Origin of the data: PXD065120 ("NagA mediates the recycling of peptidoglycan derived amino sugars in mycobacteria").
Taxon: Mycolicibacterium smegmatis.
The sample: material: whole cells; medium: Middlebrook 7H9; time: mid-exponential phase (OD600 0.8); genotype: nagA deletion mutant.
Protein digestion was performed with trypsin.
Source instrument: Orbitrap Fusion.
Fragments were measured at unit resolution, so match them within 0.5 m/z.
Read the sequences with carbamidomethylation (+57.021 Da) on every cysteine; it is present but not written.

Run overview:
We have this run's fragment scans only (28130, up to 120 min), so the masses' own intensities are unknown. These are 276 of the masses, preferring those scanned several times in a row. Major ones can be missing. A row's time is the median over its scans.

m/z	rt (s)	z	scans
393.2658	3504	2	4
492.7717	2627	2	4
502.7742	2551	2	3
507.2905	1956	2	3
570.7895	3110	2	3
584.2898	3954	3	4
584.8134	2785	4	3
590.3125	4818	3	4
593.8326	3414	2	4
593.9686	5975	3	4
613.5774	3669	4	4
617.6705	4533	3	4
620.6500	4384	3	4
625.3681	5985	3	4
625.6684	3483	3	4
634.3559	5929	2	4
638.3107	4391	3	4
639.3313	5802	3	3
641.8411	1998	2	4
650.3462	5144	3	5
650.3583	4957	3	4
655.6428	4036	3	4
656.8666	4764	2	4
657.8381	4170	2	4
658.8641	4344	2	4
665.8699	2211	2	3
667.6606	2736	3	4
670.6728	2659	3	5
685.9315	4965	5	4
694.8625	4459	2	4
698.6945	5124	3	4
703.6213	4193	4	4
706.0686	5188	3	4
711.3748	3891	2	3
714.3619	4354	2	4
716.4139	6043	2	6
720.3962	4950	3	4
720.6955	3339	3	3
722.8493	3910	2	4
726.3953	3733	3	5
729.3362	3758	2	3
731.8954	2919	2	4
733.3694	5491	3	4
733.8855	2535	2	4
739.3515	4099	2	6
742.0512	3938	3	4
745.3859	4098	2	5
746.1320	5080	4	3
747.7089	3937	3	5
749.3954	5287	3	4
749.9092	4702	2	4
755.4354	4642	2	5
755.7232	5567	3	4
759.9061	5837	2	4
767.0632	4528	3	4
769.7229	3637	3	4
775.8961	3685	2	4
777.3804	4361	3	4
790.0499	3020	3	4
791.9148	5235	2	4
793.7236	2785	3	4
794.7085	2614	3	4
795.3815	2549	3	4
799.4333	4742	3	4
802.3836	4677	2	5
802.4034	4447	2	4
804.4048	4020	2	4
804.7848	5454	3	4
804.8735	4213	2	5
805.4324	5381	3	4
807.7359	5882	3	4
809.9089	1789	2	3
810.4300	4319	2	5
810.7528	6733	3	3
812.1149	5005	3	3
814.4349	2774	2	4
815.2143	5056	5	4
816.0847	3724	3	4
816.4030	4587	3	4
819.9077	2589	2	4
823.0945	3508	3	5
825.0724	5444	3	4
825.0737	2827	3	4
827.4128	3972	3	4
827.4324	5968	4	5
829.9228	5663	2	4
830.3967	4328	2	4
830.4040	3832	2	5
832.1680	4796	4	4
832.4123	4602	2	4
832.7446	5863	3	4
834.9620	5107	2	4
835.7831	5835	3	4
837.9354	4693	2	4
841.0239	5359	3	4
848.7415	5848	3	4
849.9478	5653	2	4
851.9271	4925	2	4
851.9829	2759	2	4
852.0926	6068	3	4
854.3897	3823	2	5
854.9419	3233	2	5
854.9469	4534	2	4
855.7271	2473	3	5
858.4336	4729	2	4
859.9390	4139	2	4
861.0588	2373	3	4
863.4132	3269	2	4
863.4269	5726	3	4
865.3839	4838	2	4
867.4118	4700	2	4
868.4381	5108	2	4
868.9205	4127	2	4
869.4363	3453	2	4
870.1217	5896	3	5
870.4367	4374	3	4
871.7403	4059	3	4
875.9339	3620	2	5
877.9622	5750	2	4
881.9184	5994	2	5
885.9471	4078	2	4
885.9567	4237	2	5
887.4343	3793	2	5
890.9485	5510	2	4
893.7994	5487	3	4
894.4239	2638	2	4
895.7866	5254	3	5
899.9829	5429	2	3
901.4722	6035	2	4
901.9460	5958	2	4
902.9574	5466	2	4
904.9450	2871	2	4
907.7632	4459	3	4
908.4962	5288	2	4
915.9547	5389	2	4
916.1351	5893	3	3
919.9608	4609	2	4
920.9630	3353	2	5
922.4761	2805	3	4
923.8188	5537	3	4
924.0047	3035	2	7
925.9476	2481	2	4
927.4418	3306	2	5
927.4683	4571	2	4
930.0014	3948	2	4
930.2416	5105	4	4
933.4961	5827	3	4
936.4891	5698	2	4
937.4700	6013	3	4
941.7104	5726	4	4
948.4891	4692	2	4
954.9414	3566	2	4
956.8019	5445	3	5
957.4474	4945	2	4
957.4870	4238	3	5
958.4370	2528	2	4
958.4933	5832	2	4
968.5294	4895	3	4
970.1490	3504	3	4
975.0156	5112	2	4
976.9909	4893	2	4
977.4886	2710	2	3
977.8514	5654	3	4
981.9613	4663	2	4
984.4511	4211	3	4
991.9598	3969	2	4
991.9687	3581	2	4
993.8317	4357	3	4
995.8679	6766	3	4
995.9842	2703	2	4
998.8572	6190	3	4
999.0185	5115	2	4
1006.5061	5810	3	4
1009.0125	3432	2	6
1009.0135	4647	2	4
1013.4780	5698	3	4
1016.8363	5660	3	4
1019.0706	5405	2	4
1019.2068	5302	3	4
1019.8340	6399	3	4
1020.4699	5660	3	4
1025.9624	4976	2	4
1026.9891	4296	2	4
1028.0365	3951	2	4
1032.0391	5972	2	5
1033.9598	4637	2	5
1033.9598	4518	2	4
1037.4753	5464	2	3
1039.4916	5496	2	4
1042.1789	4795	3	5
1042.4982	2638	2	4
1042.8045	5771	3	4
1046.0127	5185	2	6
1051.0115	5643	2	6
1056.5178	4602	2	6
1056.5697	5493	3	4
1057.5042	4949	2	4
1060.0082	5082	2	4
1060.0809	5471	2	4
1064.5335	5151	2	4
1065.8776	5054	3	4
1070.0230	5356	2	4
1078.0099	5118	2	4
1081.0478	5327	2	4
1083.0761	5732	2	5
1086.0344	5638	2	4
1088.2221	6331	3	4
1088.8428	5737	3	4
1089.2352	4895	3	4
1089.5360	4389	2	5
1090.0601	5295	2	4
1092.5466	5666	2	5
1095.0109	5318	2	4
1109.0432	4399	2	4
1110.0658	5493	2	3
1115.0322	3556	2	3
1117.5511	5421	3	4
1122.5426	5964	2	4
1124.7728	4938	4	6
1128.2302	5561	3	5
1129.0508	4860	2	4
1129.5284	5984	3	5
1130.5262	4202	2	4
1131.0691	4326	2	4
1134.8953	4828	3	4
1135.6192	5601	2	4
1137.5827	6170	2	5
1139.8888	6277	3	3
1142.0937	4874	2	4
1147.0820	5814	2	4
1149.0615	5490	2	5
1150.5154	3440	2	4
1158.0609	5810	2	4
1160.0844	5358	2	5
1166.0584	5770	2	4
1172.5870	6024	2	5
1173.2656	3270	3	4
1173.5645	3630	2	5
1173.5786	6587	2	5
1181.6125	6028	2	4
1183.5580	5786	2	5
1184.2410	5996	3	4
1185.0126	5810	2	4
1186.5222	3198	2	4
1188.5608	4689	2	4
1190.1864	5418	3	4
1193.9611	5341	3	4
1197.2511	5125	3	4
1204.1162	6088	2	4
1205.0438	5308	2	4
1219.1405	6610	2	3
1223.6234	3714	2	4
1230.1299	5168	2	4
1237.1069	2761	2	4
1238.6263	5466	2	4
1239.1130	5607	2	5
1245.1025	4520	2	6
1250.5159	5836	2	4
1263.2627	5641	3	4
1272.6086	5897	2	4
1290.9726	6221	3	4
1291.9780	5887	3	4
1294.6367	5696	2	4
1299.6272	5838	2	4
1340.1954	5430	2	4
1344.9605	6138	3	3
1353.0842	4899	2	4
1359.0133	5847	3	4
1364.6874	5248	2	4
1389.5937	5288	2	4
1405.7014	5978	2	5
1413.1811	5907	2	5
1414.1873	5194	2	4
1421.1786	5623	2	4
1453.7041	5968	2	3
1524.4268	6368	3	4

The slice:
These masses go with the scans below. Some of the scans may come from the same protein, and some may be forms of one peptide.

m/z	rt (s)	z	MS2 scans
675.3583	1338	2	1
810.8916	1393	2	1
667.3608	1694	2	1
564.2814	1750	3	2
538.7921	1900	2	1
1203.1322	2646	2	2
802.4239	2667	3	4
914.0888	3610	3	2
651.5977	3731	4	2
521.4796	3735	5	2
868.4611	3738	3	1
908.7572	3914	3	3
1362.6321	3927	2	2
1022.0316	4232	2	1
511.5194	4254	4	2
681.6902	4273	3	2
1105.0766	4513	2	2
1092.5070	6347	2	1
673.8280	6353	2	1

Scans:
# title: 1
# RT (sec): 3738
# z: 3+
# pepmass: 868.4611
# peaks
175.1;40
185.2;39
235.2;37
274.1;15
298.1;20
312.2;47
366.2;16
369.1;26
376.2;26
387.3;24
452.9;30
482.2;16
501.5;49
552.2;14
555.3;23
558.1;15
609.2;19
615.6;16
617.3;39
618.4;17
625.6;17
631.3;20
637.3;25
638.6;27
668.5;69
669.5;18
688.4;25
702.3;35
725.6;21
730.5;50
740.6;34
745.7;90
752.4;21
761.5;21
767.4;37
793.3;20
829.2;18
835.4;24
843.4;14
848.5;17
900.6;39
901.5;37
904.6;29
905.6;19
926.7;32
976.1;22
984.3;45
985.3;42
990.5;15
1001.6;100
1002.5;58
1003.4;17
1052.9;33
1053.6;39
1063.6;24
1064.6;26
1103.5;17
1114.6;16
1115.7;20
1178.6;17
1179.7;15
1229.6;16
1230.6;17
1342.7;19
Peptide call: LTTALHDLASTHIDLPHVIGGEHR
Confidence: 0.99
Peak identities:
- y9, 1001.6
- b14++, 745.7
- y6, 668.5
- y9 13C, 1002.5
- y9++, 501.5
- y2, 312.2
- y18++, 984.3
- y1, 175.1
- b20++, 1053.6
- y7, 767.4
- y19+++, 702.3
- y13++, 740.6
- y19++, 1052.9
- y17++, 926.7
- y8++, 452.9
- y8, 904.6
- b6, 637.3
- b4, 387.3
- y5, 555.3
- b7, 752.4
- b15-H2O++, 793.3
- b12++, 631.3
- y12, 1342.7
- y8 13C, 905.6
- y6 13C, 669.5
- y11++, 615.6
- y10, 1114.6
- y11, 1229.6
- y10++, 558.1

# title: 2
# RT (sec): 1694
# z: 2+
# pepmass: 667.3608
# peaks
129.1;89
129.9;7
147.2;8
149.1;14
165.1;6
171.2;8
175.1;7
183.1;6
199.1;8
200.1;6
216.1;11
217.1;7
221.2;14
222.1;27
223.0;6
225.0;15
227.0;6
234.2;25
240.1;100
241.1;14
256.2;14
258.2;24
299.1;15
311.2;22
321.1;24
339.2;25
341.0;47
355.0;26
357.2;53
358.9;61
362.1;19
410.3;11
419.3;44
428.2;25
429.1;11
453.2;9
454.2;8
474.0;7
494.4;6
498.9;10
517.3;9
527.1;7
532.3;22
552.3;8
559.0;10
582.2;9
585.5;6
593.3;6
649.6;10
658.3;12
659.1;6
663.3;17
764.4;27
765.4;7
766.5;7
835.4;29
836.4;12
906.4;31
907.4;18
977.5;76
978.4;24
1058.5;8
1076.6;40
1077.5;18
Peptide call: EKVAAATMLGQSK
Confidence: 0.99
Peak identities:
- b2-H2O, 240.1
- y1-H2O, 129.1
- y10, 977.5
- b3, 357.2
- y4, 419.3
- y11, 1076.6
- y9, 906.4
- y8, 835.4
- y7, 764.4
- y2, 234.2
- b3-H2O, 339.2
- b4, 428.2
- y10 13C, 978.4
- b2, 258.2
- y5, 532.3
- y3, 362.1
- y11 13C, 1077.5
- y9 13C, 907.4
- y6, 663.3
- parent-H2O++, 658.3
- y8 13C, 836.4
- y2-H2O, 216.1
- b4-H2O, 410.3
- b6-H2O, 552.3
- y1, 147.2
- y11-H2O, 1058.5
- y7 13C, 765.4

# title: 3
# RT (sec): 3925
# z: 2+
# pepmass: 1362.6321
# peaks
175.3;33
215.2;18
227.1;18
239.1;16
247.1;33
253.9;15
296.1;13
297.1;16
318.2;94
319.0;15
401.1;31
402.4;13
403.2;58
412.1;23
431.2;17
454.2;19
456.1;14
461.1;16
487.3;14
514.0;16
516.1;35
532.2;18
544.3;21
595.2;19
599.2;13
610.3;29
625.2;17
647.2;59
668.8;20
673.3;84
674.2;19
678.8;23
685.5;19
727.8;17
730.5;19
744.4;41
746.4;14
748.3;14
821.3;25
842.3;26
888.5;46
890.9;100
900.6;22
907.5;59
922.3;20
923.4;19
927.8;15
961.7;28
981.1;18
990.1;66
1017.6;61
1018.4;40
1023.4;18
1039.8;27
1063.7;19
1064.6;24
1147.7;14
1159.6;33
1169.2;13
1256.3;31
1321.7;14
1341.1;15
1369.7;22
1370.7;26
Peptide call: MDAITDVPTPANEPIHDYAPGSQER
Confidence: 0.99
Peak identities:
- y16++, 890.9
- b3, 318.2
- y6, 673.3
- y18++, 990.1
- b6, 647.2
- y8, 907.5
- y7, 744.4
- y1, 175.3
- y10, 1159.6
- b2, 247.1
- y19++, 1039.8
- y12, 1369.7
- y12++, 685.5
- y6 13C, 674.2
- b5, 532.2
- b4, 431.2
- b7, 746.4
- y21++, 1147.7

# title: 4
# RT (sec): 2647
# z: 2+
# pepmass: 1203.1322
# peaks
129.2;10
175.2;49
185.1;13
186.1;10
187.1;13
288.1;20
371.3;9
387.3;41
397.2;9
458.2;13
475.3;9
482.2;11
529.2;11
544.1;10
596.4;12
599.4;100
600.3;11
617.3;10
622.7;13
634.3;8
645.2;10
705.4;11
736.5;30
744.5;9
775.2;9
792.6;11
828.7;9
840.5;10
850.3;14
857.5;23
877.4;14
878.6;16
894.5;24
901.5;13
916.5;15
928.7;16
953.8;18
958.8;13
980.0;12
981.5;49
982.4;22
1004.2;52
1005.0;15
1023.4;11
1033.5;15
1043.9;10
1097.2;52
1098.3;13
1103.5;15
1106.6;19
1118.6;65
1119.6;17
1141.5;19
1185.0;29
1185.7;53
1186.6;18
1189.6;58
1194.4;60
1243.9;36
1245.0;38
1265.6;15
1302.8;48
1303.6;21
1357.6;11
Peptide call: LVGETGGKDFVLAHSSAHPDVLR
Confidence: 0.99
Peak identities:
- y5, 599.4
- y10, 1118.6
- parent-H2O++, 1194.4
- y11, 1189.6
- y21++, 1097.2
- y19++, 1004.2
- y1, 175.2
- y9, 981.5
- y12, 1302.8
- y3, 387.3
- y6, 736.5
- y8, 894.5
- b9, 857.5
- y9 13C, 982.4
- y12 13C, 1303.6
- y2, 288.1
- y18++, 953.8
- y10 13C, 1119.6
- b11, 1103.5
- y8-NH3, 877.4
- a2, 185.1
- b7-H2O, 596.4
- a6, 529.2
- y5 13C, 600.3
- b5-H2O, 482.2
- b9-NH3, 840.5
- a4, 371.3
- y14++, 775.2

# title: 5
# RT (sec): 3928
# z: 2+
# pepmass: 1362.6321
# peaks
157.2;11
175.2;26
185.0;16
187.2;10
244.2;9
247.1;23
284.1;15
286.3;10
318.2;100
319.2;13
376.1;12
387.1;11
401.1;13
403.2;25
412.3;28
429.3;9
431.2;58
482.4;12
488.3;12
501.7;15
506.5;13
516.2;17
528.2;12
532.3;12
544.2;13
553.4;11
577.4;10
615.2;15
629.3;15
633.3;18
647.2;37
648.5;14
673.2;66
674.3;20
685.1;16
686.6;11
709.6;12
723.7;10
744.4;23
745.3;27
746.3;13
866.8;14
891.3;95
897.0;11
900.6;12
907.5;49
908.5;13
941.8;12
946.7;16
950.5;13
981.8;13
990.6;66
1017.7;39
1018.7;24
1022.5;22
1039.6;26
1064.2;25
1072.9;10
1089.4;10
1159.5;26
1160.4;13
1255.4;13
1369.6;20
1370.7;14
The same precursor as scan 3 and at about the same time. Recurring here: scan 3's y1, y6, y7, y8, y10, y12, y16++ and y19++.
Peptide call: MDAITDVPTPANEPIHDYAPGSQER
Confidence: 0.99
Peak identities:
- b3, 318.2
- y16++, 891.3
- y6, 673.2
- b4, 431.2
- y8, 907.5
- b6, 647.2
- y1, 175.2
- y19++, 1039.6
- y10, 1159.5
- a4, 403.2
- b2, 247.1
- y7, 744.4
- y9, 1022.5
- y12, 1369.6
- y6 13C, 674.3
- b6-H2O, 629.3
- y12 13C, 1370.7
- y8 13C, 908.5
- b7, 746.3
- y10 13C, 1160.4
- y17++, 941.8
- b5, 532.3
- y1-H2O, 157.2

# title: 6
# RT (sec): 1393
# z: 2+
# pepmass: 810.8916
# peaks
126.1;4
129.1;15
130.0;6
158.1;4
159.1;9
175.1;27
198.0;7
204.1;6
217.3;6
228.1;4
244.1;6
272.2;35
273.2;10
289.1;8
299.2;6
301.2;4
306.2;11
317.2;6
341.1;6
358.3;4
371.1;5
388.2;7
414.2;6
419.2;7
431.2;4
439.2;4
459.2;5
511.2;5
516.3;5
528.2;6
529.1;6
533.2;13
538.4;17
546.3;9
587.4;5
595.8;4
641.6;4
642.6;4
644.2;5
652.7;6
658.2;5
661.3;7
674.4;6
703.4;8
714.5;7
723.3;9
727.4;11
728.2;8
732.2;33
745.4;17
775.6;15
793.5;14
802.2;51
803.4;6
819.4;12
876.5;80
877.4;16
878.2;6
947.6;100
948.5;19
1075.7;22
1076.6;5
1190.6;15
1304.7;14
Peptide call: ASGTNDKAGSAQNLMR
Confidence: 0.99
Peak identities:
- y9, 947.6
- y8, 876.5
- parent-H2O++, 802.2
- y14++ or y6, 732.2
- y1, 175.1
- y10, 1075.7
- y9 13C, 948.5
- y10++, 538.4
- b8, 745.4
- y8 13C, 877.4
- y11, 1190.6
- y15++, 775.6
- y12, 1304.7
- y4, 533.2
- y7, 819.4
- b8-H2O, 727.4
- y2, 306.2
- b6, 546.3
- b2, 159.1
- a4 or y2-NH3, 289.1
- y13++, 703.4
- y6-H2O, 714.5
- b3-H2O, 198.0
- y5, 661.3
- y3, 419.2
- b6-H2O, 528.2
- b5-NH3, 414.2
- b7, 674.4
- b4-H2O, 299.2
- b4, 317.2
- y4-NH3, 516.3
- y10 13C, 1076.6
- y1-NH3, 158.1
- y11++, 595.8
- b5, 431.2

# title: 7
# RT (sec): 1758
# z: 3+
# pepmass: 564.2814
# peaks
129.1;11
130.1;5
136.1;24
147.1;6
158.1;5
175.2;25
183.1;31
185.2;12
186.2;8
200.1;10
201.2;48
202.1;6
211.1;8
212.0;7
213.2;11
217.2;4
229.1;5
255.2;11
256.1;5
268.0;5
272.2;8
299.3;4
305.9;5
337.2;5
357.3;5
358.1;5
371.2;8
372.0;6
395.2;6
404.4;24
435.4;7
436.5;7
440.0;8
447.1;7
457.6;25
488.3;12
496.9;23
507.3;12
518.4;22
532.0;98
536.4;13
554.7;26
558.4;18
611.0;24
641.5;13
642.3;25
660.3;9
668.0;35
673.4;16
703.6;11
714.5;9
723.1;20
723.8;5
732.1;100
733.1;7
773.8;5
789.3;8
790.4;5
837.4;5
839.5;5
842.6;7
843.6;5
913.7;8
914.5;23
Peptide call: EVGANIDRYHTYPR
Confidence: 0.99
Peak identities:
- y12++, 732.1
- a2, 201.2
- y10++, 668.0
- y8++, 554.7
- y1, 175.2
- imm(Y), 136.1
- y9++, 611.0
- y7++, 496.9
- y12-H2O++, 723.1
- parent-H2O+++, 558.4
- y5, 673.4
- y4, 536.4
- y2-NH3, 255.2
- y11++, 703.6
- b2-H2O, 211.1
- y2, 272.2
- y3, 435.4
- y5++, 337.2
- b4, 357.3
- b2, 229.1
- b8-H2O, 837.4

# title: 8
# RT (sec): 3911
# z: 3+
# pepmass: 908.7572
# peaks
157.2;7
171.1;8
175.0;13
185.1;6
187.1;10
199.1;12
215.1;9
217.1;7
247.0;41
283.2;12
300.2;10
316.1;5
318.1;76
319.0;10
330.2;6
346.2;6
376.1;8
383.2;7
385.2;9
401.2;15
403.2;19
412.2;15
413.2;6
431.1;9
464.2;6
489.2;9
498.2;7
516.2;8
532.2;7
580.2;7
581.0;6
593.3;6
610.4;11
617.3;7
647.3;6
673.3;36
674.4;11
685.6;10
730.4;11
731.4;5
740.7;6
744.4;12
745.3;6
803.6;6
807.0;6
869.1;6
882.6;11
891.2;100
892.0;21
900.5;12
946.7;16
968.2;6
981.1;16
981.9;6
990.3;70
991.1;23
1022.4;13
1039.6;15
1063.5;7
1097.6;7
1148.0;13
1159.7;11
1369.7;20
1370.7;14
Same neutral mass as scan 3, in a different charge state and at about the same time. Recurring here: that scan's y7, y10, y12, y12++, y16++, y18++, y19++ and y21++.
Peptide call: MDAITDVPTPANEPIHDYAPGSQER
Confidence: 0.99
Peak identities:
- y16++, 891.2
- b3, 318.1
- y18++, 990.3
- b2, 247.0
- y6, 673.3
- y12, 1369.7
- a4, 403.2
- y18-H2O++, 981.1
- y19++, 1039.6
- y12 13C, 1370.7
- y21++, 1148.0
- y1, 175.0
- y9, 1022.4
- b17-H2O++, 900.5
- y7, 744.4
- y6 13C, 674.4
- y10, 1159.7
- y12++, 685.6
- b3-H2O, 300.2
- b4, 431.1
- b5, 532.2
- y1-H2O, 157.2
- y10++, 580.2
- b6, 647.3
- y7 13C, 745.3
- y14++, 807.0

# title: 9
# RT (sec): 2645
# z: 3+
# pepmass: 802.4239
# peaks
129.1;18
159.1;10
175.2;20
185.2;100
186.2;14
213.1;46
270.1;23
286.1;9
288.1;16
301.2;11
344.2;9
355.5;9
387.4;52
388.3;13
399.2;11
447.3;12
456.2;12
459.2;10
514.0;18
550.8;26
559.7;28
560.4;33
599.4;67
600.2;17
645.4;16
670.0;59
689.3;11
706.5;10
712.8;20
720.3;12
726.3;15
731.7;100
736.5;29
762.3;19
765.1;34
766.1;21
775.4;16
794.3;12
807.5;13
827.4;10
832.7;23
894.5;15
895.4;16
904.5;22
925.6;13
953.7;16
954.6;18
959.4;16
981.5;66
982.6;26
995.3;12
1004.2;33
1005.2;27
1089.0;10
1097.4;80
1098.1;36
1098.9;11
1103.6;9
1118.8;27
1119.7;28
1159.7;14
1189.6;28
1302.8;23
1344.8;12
The same neutral mass as scan 4, in a different charge state and at about the same time. Recurring here: that scan's y9, y10, y11, y12, y14++, y18++, y19++ and y21++.
Peptide call: LVGETGGKDFVLAHSSAHPDVLR
Confidence: 0.99
Peak identities:
- a2, 185.2
- y21+++, 731.7
- y21++, 1097.4
- y5, 599.4
- y9, 981.5
- y19+++, 670.0
- y3, 387.4
- b2, 213.1
- y22+++, 765.1
- y19++, 1004.2
- y6, 736.5
- y11, 1189.6
- y10, 1118.8
- y9 13C, 982.6
- y12, 1302.8
- b3 or y2-H2O, 270.1
- y15++, 832.7
- b14++ or y20+++, 712.8
- y1, 175.2
- y5 13C, 600.2
- y18++, 953.7
- y14++, 775.4
- y2, 288.1
- y8, 894.5
- y7, 807.5
- y3 13C, 388.3
- b4, 399.2
- b11, 1103.6

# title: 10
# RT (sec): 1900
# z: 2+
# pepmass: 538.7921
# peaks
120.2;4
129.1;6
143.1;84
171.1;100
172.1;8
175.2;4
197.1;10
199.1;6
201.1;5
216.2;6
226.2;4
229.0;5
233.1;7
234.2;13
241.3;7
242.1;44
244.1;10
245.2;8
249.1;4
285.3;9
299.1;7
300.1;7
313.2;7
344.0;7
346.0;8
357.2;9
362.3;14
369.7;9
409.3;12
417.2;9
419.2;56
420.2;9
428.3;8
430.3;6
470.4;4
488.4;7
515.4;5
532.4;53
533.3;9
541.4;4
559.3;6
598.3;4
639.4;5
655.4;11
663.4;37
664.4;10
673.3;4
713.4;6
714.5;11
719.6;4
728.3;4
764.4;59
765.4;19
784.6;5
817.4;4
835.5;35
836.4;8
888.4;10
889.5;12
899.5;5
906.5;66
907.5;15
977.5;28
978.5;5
Against scan 2, the neutral mass is about 257.14 Da lighter. Shared peaks include scan 2's y3, y4, y5, y6, y7, y8, y9 and y10. Shifted by that mass: scan 2's b4 to 171.1 (b2 here).
Peptide call: VAAATMLGQSK
Confidence: 0.99
Peak identities:
- b2, 171.1
- a2, 143.1
- y9, 906.5
- y7, 764.4
- y4, 419.2
- y5, 532.4
- b3, 242.1
- y6, 663.4
- y8, 835.5
- y10, 977.5
- y7 13C, 765.4
- y9 13C, 907.5
- y3, 362.3
- y2, 234.2
- y9-NH3, 889.5
- y8-H2O++, 409.3
- y9-H2O, 888.4
- y6 13C, 664.4
- y5 13C, 533.3
- a4, 285.3
- y4 13C, 420.2
- y8 13C, 836.4
- b4, 313.2
- y2-H2O, 216.2
- y1-H2O, 129.1
- y5-NH3, 515.4
- y10 13C, 978.5
- y8-H2O, 817.4

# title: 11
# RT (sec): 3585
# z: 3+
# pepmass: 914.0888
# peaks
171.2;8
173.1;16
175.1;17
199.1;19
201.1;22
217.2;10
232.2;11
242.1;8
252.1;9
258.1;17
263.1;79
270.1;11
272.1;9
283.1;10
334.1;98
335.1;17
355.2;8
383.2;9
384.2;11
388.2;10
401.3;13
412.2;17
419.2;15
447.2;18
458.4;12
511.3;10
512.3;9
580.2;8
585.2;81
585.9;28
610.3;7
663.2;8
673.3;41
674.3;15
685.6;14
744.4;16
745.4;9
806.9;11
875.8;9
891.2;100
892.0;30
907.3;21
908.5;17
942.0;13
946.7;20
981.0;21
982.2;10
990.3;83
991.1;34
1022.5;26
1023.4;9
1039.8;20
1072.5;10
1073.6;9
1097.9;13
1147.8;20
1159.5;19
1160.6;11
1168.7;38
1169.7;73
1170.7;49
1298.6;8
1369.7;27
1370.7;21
Relative to scan 8, the neutral mass is about 15.99 Da heavier. The peaks in common include scan 8's y10++, y12, y12++, y14++, y16++, y18++, y19++ and y21++. Moved by the same mass: that scan's b2 to 263.1, b3 to 334.1, b4 to 447.2, b6 to 663.2.
Peptide call: M(+15.99)DAITDVPTPANEPIHDYAPGSQER
Confidence: 0.99
Peak identities:
- y16++, 891.2
- b3, 334.1
- y18++, 990.3
- b2, 263.1
- y6, 673.3
- y12, 1369.7
- y9, 1022.5
- y18-H2O++, 981.0
- y12 13C, 1370.7
- y8, 907.3
- y19++, 1039.8
- y21++, 1147.8
- y10, 1159.5
- b4, 447.2
- y1, 175.1
- y7, 744.4
- y6 13C, 674.3
- a4, 419.2
- y12++, 685.6
- y10 13C, 1160.6
- y14++, 806.9
- y7 13C, 745.4
- y9 13C, 1023.4
- y10++, 580.2
- b6, 663.2

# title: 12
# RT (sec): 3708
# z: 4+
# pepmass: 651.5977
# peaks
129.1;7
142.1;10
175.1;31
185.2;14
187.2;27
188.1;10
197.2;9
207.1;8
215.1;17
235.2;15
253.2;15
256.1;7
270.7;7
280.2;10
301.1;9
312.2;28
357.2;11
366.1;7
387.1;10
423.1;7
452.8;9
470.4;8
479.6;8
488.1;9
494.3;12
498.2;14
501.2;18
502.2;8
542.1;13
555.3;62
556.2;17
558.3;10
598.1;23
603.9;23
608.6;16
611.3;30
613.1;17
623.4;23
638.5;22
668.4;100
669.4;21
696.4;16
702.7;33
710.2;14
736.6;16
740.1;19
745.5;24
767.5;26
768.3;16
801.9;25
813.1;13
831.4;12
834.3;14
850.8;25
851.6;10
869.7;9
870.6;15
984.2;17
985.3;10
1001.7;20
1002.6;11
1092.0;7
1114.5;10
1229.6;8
The same neutral mass as scan 1, in a different charge state and at about the same time. The peaks in common include that scan's y5, y6, y7, y8++, y9, y10, y11 and y18++.
Peptide call: LTTALHDLASTHIDLPHVIGGEHR
Confidence: 0.99
Peak identities:
- y6, 668.4
- y5, 555.3
- y1, 175.1
- y2, 312.2
- a2, 187.2
- y7, 767.5
- b15++, 801.9
- b16++, 850.8
- b14++, 745.5
- y6 13C, 669.4
- y9, 1001.7
- y18++, 984.2
- y5 13C, 556.2
- b2, 215.1
- b14-H2O++, 736.6
- y7 13C, 768.3
- y15++, 834.3
- y4, 498.2
- y13+++, 494.3
- y9 13C, 1002.6
- y10, 1114.5
- b2-H2O, 197.2
- y8++, 452.8
- y11, 1229.6
- y3-H2O, 423.1

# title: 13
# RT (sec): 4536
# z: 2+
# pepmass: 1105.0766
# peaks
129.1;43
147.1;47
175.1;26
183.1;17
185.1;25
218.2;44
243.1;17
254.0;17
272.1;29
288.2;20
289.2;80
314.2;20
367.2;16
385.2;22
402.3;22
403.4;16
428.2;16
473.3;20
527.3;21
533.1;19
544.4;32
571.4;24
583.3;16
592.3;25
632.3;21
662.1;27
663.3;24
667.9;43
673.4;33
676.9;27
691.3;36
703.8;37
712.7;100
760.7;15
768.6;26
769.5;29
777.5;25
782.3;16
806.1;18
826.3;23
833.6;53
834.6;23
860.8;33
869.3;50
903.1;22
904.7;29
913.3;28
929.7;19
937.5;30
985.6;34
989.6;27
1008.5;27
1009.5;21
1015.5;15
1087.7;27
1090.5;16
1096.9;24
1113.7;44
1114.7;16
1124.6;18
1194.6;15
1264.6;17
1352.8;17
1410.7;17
Peptide call: LGTLTNAEHADASAAIEAAIAAK
Confidence: 0.99
Peak identities:
- b15++, 712.7
- y3, 289.2
- b17++, 833.6
- y1, 147.1
- y2, 218.2
- y1-H2O, 129.1
- y7, 673.4
- y6, 544.4
- b9, 937.5
- y8-NH3, 769.5
- b3, 272.1
- b10, 1008.5
- b14++, 676.9
- b4, 385.2
- y4, 402.3
- y6-NH3, 527.3
- b10 13C, 1009.5
- y5, 473.3
- b13-NH3, 1264.6
- b14, 1352.8
- b4-H2O, 367.2
- b6-NH3, 583.3
- y11, 1015.5
- b12, 1194.6

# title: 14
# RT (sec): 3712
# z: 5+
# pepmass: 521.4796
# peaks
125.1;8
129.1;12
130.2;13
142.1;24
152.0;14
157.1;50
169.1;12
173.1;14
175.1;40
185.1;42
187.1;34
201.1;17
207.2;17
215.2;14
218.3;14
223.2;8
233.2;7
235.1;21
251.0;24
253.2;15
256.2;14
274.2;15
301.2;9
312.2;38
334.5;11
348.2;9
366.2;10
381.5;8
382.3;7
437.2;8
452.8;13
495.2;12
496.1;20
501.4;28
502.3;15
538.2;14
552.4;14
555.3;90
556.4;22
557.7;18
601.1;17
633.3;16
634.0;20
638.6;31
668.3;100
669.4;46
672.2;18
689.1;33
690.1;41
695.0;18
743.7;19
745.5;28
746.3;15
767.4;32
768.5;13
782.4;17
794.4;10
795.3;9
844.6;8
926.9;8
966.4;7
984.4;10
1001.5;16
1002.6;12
The same neutral mass as scan 12, in a different charge state and at about the same time. Shared peaks include scan 12's b14++, y1, y2, y5, y6, y7, y9 and y18++.
Peptide call: LTTALHDLASTHIDLPHVIGGEHR
Confidence: 0.99
Peak identities:
- y6, 668.3
- y5, 555.3
- y1-H2O or y2++, 157.1
- y6 13C, 669.4
- y1, 175.1
- y2, 312.2
- a2, 187.1
- y7, 767.4
- b14++, 745.5
- y9++, 501.4
- y5 13C, 556.4
- y12++, 672.2
- y9, 1001.5
- y5-NH3, 538.2
- b2, 215.2
- y7 13C, 768.5
- y9 13C, 1002.6
- y18++, 984.4
- y17++, 926.9

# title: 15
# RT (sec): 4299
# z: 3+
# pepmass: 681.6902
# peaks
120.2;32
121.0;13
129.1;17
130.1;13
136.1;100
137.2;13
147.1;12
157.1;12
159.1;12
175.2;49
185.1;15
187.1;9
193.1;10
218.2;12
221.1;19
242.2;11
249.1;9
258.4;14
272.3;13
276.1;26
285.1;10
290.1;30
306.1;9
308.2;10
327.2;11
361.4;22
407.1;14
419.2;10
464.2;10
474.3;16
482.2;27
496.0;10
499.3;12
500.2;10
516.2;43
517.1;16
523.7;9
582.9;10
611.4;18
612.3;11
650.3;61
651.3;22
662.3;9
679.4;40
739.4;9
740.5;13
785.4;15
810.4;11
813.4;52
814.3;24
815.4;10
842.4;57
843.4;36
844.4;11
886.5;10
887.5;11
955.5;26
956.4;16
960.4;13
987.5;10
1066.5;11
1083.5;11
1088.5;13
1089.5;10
Peptide call: LAGIHFTGSTATFQHLWR
Confidence: 0.98
Peak identities:
- b16++, 842.4
- y1, 175.2
- imm(F), 120.2
- y2, 361.4
- y4, 611.4
- y3, 474.3
- b2, 185.1
- b7, 740.5
- imm(W), 159.1
- b3, 242.2
- y6, 886.5
- y7, 987.5
- y5, 739.4

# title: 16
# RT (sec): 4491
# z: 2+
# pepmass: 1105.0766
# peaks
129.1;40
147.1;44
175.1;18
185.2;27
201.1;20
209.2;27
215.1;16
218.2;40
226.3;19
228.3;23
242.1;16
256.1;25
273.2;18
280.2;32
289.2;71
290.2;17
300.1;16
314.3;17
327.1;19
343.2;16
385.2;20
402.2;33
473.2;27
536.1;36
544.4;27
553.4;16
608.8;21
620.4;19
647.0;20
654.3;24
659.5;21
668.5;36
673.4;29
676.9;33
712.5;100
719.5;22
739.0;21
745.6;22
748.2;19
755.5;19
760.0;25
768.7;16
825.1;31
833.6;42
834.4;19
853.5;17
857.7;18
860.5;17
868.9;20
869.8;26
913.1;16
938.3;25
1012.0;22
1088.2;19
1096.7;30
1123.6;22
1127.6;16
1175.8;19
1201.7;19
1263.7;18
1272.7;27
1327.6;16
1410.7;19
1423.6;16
Same precursor as scan 13. The peaks in common include scan 13's b17++, y1, y2, y3, y4, y5, y6 and y7.
Peptide call: LGTLTNAEHADASAAIEAAIAAK
Confidence: 0.99
Peak identities:
- b15++, 712.5
- y3, 289.2
- y1, 147.1
- b17++, 833.6
- y1-H2O, 129.1
- y2, 218.2
- b14++, 676.9
- y4, 402.2
- y7, 673.4
- y5, 473.2
- y6, 544.4
- y14, 1272.7
- b7-NH3, 654.3
- b11, 1123.6
- y2-NH3, 201.1
- b4, 385.2
- b18++, 868.9
- y13, 1201.7
- y19++, 913.1
- b15, 1423.6

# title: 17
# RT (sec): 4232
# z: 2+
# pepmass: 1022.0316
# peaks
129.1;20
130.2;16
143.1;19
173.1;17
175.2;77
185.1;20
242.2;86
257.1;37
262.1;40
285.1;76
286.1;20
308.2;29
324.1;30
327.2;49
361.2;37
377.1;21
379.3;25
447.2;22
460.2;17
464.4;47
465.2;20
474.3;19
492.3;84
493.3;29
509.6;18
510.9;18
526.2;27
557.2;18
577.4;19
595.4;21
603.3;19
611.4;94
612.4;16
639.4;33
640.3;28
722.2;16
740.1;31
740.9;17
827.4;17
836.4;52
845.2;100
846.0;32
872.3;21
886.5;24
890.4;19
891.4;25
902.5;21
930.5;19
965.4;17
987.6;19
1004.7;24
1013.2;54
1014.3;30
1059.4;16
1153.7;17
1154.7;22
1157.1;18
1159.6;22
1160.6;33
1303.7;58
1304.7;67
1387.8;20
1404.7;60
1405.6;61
Same neutral mass as scan 15, in a different charge state. The peaks in common include that scan's b2, b3, y1, y2, y4, y6 and y7.
Peptide call: LAGIHFTGSTATFQHLWR
Confidence: 0.99
Peak identities:
- y14++, 845.2
- y4, 611.4
- b3, 242.2
- b5, 492.3
- y1, 175.2
- b13, 1304.7
- y12 13C, 1405.6
- y12, 1404.7
- y11, 1303.7
- parent-H2O++, 1013.2
- y2, 361.2
- b6, 639.4
- b5 13C, 493.3
- y6, 886.5
- y9, 1159.6
- b2, 185.1
- y3 or b5-H2O, 474.3
- y7, 987.6
- y4 13C, 612.4

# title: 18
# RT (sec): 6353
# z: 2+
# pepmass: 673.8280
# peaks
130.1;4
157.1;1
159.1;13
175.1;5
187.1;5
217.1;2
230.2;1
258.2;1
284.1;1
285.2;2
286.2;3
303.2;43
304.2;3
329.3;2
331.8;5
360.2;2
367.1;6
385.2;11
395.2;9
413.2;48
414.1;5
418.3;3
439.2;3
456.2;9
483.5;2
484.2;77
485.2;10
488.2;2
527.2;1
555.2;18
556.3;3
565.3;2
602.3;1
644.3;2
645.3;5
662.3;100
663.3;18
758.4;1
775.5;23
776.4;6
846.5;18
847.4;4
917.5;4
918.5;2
Peptide call: QDWAALPFDQR
Confidence: 0.99
Peak identities:
- y5, 662.3
- b4-NH3, 484.2
- b3-NH3, 413.2
- y2, 303.2
- y6, 775.5
- b5-NH3, 555.2
- y7, 846.5
- y5 13C, 663.3
- imm(W), 159.1
- b4-NH3 13C, 485.2
- y6 13C, 776.4
- y5-NH3, 645.3
- y1, 175.1
- y5++, 331.8
- b3-NH3 13C, 414.1
- y7 13C, 847.4
- y8, 917.5
- y2-NH3, 286.2
- y3, 418.3
- b5-NH3 13C, 556.3
- y4, 565.3
- y8 13C, 918.5

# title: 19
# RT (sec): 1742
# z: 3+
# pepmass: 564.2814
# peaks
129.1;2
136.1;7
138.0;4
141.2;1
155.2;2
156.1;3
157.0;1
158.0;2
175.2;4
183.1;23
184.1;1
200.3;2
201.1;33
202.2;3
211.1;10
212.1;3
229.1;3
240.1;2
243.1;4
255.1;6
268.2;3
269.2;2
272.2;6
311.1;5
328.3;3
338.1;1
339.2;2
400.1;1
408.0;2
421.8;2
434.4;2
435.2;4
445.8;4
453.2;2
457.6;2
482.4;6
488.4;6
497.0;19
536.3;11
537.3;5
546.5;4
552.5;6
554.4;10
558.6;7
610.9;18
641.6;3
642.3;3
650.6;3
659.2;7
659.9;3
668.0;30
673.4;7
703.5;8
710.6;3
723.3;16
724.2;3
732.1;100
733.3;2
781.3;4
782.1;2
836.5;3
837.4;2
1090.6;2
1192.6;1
The same precursor as scan 7 and at about the same time. The peaks in common include that scan's y4, y5, y7++, y8++, y9++, y10++, y11++ and y12++.
Peptide call: EVGANIDRYHTYPR
Confidence: 0.99
Peak identities:
- y12++, 732.1
- a2, 201.1
- y10++, 668.0
- y7++, 497.0
- y9++, 610.9
- y12-H2O++ or y12-NH3++, 723.3
- y4, 536.3
- y8++, 554.4
- b2-H2O, 211.1
- y11++, 703.5
- imm(Y), 136.1
- y5, 673.4
- y2, 272.2
- y2-NH3, 255.1
- y4 13C, 537.3
- y3, 435.2
- y1, 175.2
- y13++, 781.3
- b3-H2O, 268.2
- y6, 836.5
- b12++, 710.6
- b2, 229.1
- b4-H2O, 339.2
- b5-H2O, 453.2

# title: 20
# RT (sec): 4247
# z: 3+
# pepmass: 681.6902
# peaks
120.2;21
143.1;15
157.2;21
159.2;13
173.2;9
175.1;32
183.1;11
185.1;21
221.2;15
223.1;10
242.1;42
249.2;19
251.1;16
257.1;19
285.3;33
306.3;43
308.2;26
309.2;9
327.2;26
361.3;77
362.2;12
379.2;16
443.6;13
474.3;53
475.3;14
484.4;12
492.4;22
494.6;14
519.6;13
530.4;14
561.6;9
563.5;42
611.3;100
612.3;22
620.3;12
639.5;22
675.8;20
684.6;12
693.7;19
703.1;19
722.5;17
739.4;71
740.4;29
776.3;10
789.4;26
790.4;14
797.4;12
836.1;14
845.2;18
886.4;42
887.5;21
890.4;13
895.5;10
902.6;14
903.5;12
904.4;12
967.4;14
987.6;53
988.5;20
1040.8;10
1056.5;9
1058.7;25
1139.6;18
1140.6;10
Same precursor as scan 15. Recurring here: scan 15's b3, y1, y2, y3, y4, y5, y6 and y7.
Peptide call: LAGIHFTGSTATFQHLWR
Confidence: 0.99
Peak identities:
- y4, 611.3
- y2, 361.3
- y5, 739.4
- y3, 474.3
- y7, 987.6
- y4++, 306.3
- b3, 242.1
- y14+++, 563.5
- y6, 886.4
- y1, 175.1
- a4, 327.2
- y8, 1058.7
- y4 13C, 612.3
- b5, 492.4
- b6, 639.5
- imm(F), 120.2
- y6 13C, 887.5
- b2, 185.1
- parent-H2O+++, 675.8
- y7 13C, 988.5
- y12++, 703.1
- y14++, 845.2
- b7-H2O or y5-NH3, 722.5
- y3 13C, 475.3
- imm(W), 159.2
- b10-H2O++, 484.4
- y2 13C, 362.2
- b8, 797.4
- y13++ or b15-H2O++, 776.3
- b11, 1056.5

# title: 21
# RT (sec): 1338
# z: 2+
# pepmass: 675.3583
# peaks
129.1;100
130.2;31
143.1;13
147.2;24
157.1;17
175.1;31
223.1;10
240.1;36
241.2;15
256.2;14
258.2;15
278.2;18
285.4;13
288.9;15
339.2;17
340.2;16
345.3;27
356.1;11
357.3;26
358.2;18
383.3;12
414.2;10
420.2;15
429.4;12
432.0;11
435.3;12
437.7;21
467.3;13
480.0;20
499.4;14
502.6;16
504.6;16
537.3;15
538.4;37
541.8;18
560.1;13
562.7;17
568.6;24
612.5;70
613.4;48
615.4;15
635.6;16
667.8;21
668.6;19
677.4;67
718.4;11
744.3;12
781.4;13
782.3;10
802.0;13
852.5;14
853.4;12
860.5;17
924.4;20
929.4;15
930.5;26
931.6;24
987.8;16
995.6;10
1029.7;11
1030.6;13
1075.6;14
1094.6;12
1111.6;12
Against scan 2, the neutral mass is about 15.99 Da heavier. Shared peaks include scan 2's b2, b3 and y1.
Peptide call: EKVAAATM(+15.99)LGQSK
Confidence: 0.95
Peak identities:
- y1-H2O, 129.1
- b2-H2O, 240.1
- y3-NH3, 345.3
- b3, 357.3
- y1, 147.2
- b3-H2O, 339.2
- b2, 258.2
- y11-NH3, 1075.6
- b5, 499.4

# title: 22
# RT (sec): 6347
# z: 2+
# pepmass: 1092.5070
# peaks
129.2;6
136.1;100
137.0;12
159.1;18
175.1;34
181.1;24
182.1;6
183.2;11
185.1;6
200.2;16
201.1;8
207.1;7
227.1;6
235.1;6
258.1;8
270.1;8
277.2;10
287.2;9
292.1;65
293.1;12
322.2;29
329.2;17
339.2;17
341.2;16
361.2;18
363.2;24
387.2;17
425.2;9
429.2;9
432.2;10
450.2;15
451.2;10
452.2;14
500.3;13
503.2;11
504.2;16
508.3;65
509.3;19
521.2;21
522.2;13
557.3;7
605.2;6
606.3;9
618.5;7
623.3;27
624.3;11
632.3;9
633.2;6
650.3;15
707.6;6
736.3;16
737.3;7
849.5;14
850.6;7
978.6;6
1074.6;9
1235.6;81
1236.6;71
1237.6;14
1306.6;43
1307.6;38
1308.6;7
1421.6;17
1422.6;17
Peptide call: SAYQAEIDAPCELIDFWR
Confidence: 0.99
Peak identities:
- imm(Y), 136.1
- y9, 1235.6
- y9 13C, 1236.6
- y3, 508.3
- y10, 1306.6
- y10 13C, 1307.6
- y1, 175.1
- b3, 322.2
- y4, 623.3
- b5, 521.2
- y3 13C, 509.3
- y2, 361.2
- y11 13C, 1422.6
- y11, 1421.6
- y5, 736.3
- b5-NH3, 504.2
- b6, 650.3
- b4, 450.2
- y6, 849.5
- y4 13C, 624.3
- b5-H2O, 503.2
- b4-H2O, 432.2
- y4-NH3, 606.3
- b6-H2O, 632.3
- y5 13C, 737.3
- y9++, 618.5
- y6 13C, 850.6
- y4-H2O, 605.2
- y7, 978.6

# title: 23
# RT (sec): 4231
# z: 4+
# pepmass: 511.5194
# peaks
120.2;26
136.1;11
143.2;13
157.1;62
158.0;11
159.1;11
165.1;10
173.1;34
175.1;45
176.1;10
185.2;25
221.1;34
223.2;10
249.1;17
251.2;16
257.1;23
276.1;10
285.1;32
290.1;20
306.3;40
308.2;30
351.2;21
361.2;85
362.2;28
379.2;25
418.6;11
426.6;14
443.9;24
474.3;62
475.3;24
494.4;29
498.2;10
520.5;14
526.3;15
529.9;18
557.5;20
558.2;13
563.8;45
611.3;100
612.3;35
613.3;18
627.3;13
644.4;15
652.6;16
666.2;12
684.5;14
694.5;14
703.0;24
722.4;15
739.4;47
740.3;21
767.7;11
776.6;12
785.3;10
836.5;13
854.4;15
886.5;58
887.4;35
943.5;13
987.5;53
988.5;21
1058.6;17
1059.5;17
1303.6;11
Same neutral mass as scan 17, at another charge and at about the same time. Shared peaks include that scan's b2, y1, y2, y4, y6, y7 and y11.
Peptide call: LAGIHFTGSTATFQHLWR
Confidence: 0.99
Peak identities:
- y4, 611.3
- y2, 361.2
- a2 or y1-H2O, 157.1
- y3, 474.3
- y6, 886.5
- y7, 987.5
- y5, 739.4
- y14+++, 563.8
- y1, 175.1
- y4++, 306.3
- y6 13C, 887.4
- y4 13C, 612.3
- y7++, 494.4
- y2 13C, 362.2
- imm(F), 120.2
- b2, 185.2
- y12++, 703.0
- y6++, 443.9
- y3 13C, 475.3
- y7 13C, 988.5
- y8++, 529.9
- y8, 1058.6
- y11++ or b13++, 652.6
- b7-H2O or y5-NH3, 722.4
- y13++ or b15-H2O++, 776.6
- y11, 1303.6
- imm(W), 159.1
- b15++, 785.3

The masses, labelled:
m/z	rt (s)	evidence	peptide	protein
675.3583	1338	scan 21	EKVAAATM(+15.99)LGQSK	rocA
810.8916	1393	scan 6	ASGTNDKAGSAQNLMR	rocA
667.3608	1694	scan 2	EKVAAATMLGQSK	rocA
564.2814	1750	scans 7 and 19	EVGANIDRYHTYPR	rocA
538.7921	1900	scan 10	VAAATMLGQSK	rocA
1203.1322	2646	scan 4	LVGETGGKDFVLAHSSAHPDVLR	rocA
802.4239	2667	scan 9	LVGETGGKDFVLAHSSAHPDVLR	rocA
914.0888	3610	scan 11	M(+15.99)DAITDVPTPANEPIHDYAPGSQER	rocA
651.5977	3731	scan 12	LTTALHDLASTHIDLPHVIGGEHR	rocA
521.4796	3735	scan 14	LTTALHDLASTHIDLPHVIGGEHR	rocA
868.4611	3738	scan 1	LTTALHDLASTHIDLPHVIGGEHR	rocA
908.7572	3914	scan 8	MDAITDVPTPANEPIHDYAPGSQER	rocA
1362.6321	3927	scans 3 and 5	MDAITDVPTPANEPIHDYAPGSQER	rocA
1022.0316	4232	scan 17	LAGIHFTGSTATFQHLWR	rocA
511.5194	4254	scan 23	LAGIHFTGSTATFQHLWR	rocA
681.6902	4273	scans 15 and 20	LAGIHFTGSTATFQHLWR	rocA
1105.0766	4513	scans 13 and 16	LGTLTNAEHADASAAIEAAIAAK	rocA
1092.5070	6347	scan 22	SAYQAEIDAPCELIDFWR	rocA
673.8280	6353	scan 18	QDWAALPFDQR	rocA

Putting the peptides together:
- Scans 1, 2, 3, 4, 5, 6, 7, 8, 9, 10, 11, 12, 13, 14, 15, 16, 17, 18, 19, 20, 21, 22 and 23: 11 peptides of L-glutamate gamma-semialdehyde dehydrogenase (rocA, I7GET1). These scans cover residues 1-25, 28-51, 70-103, 120-150, 258-312 and 503-518 of its 542 residues.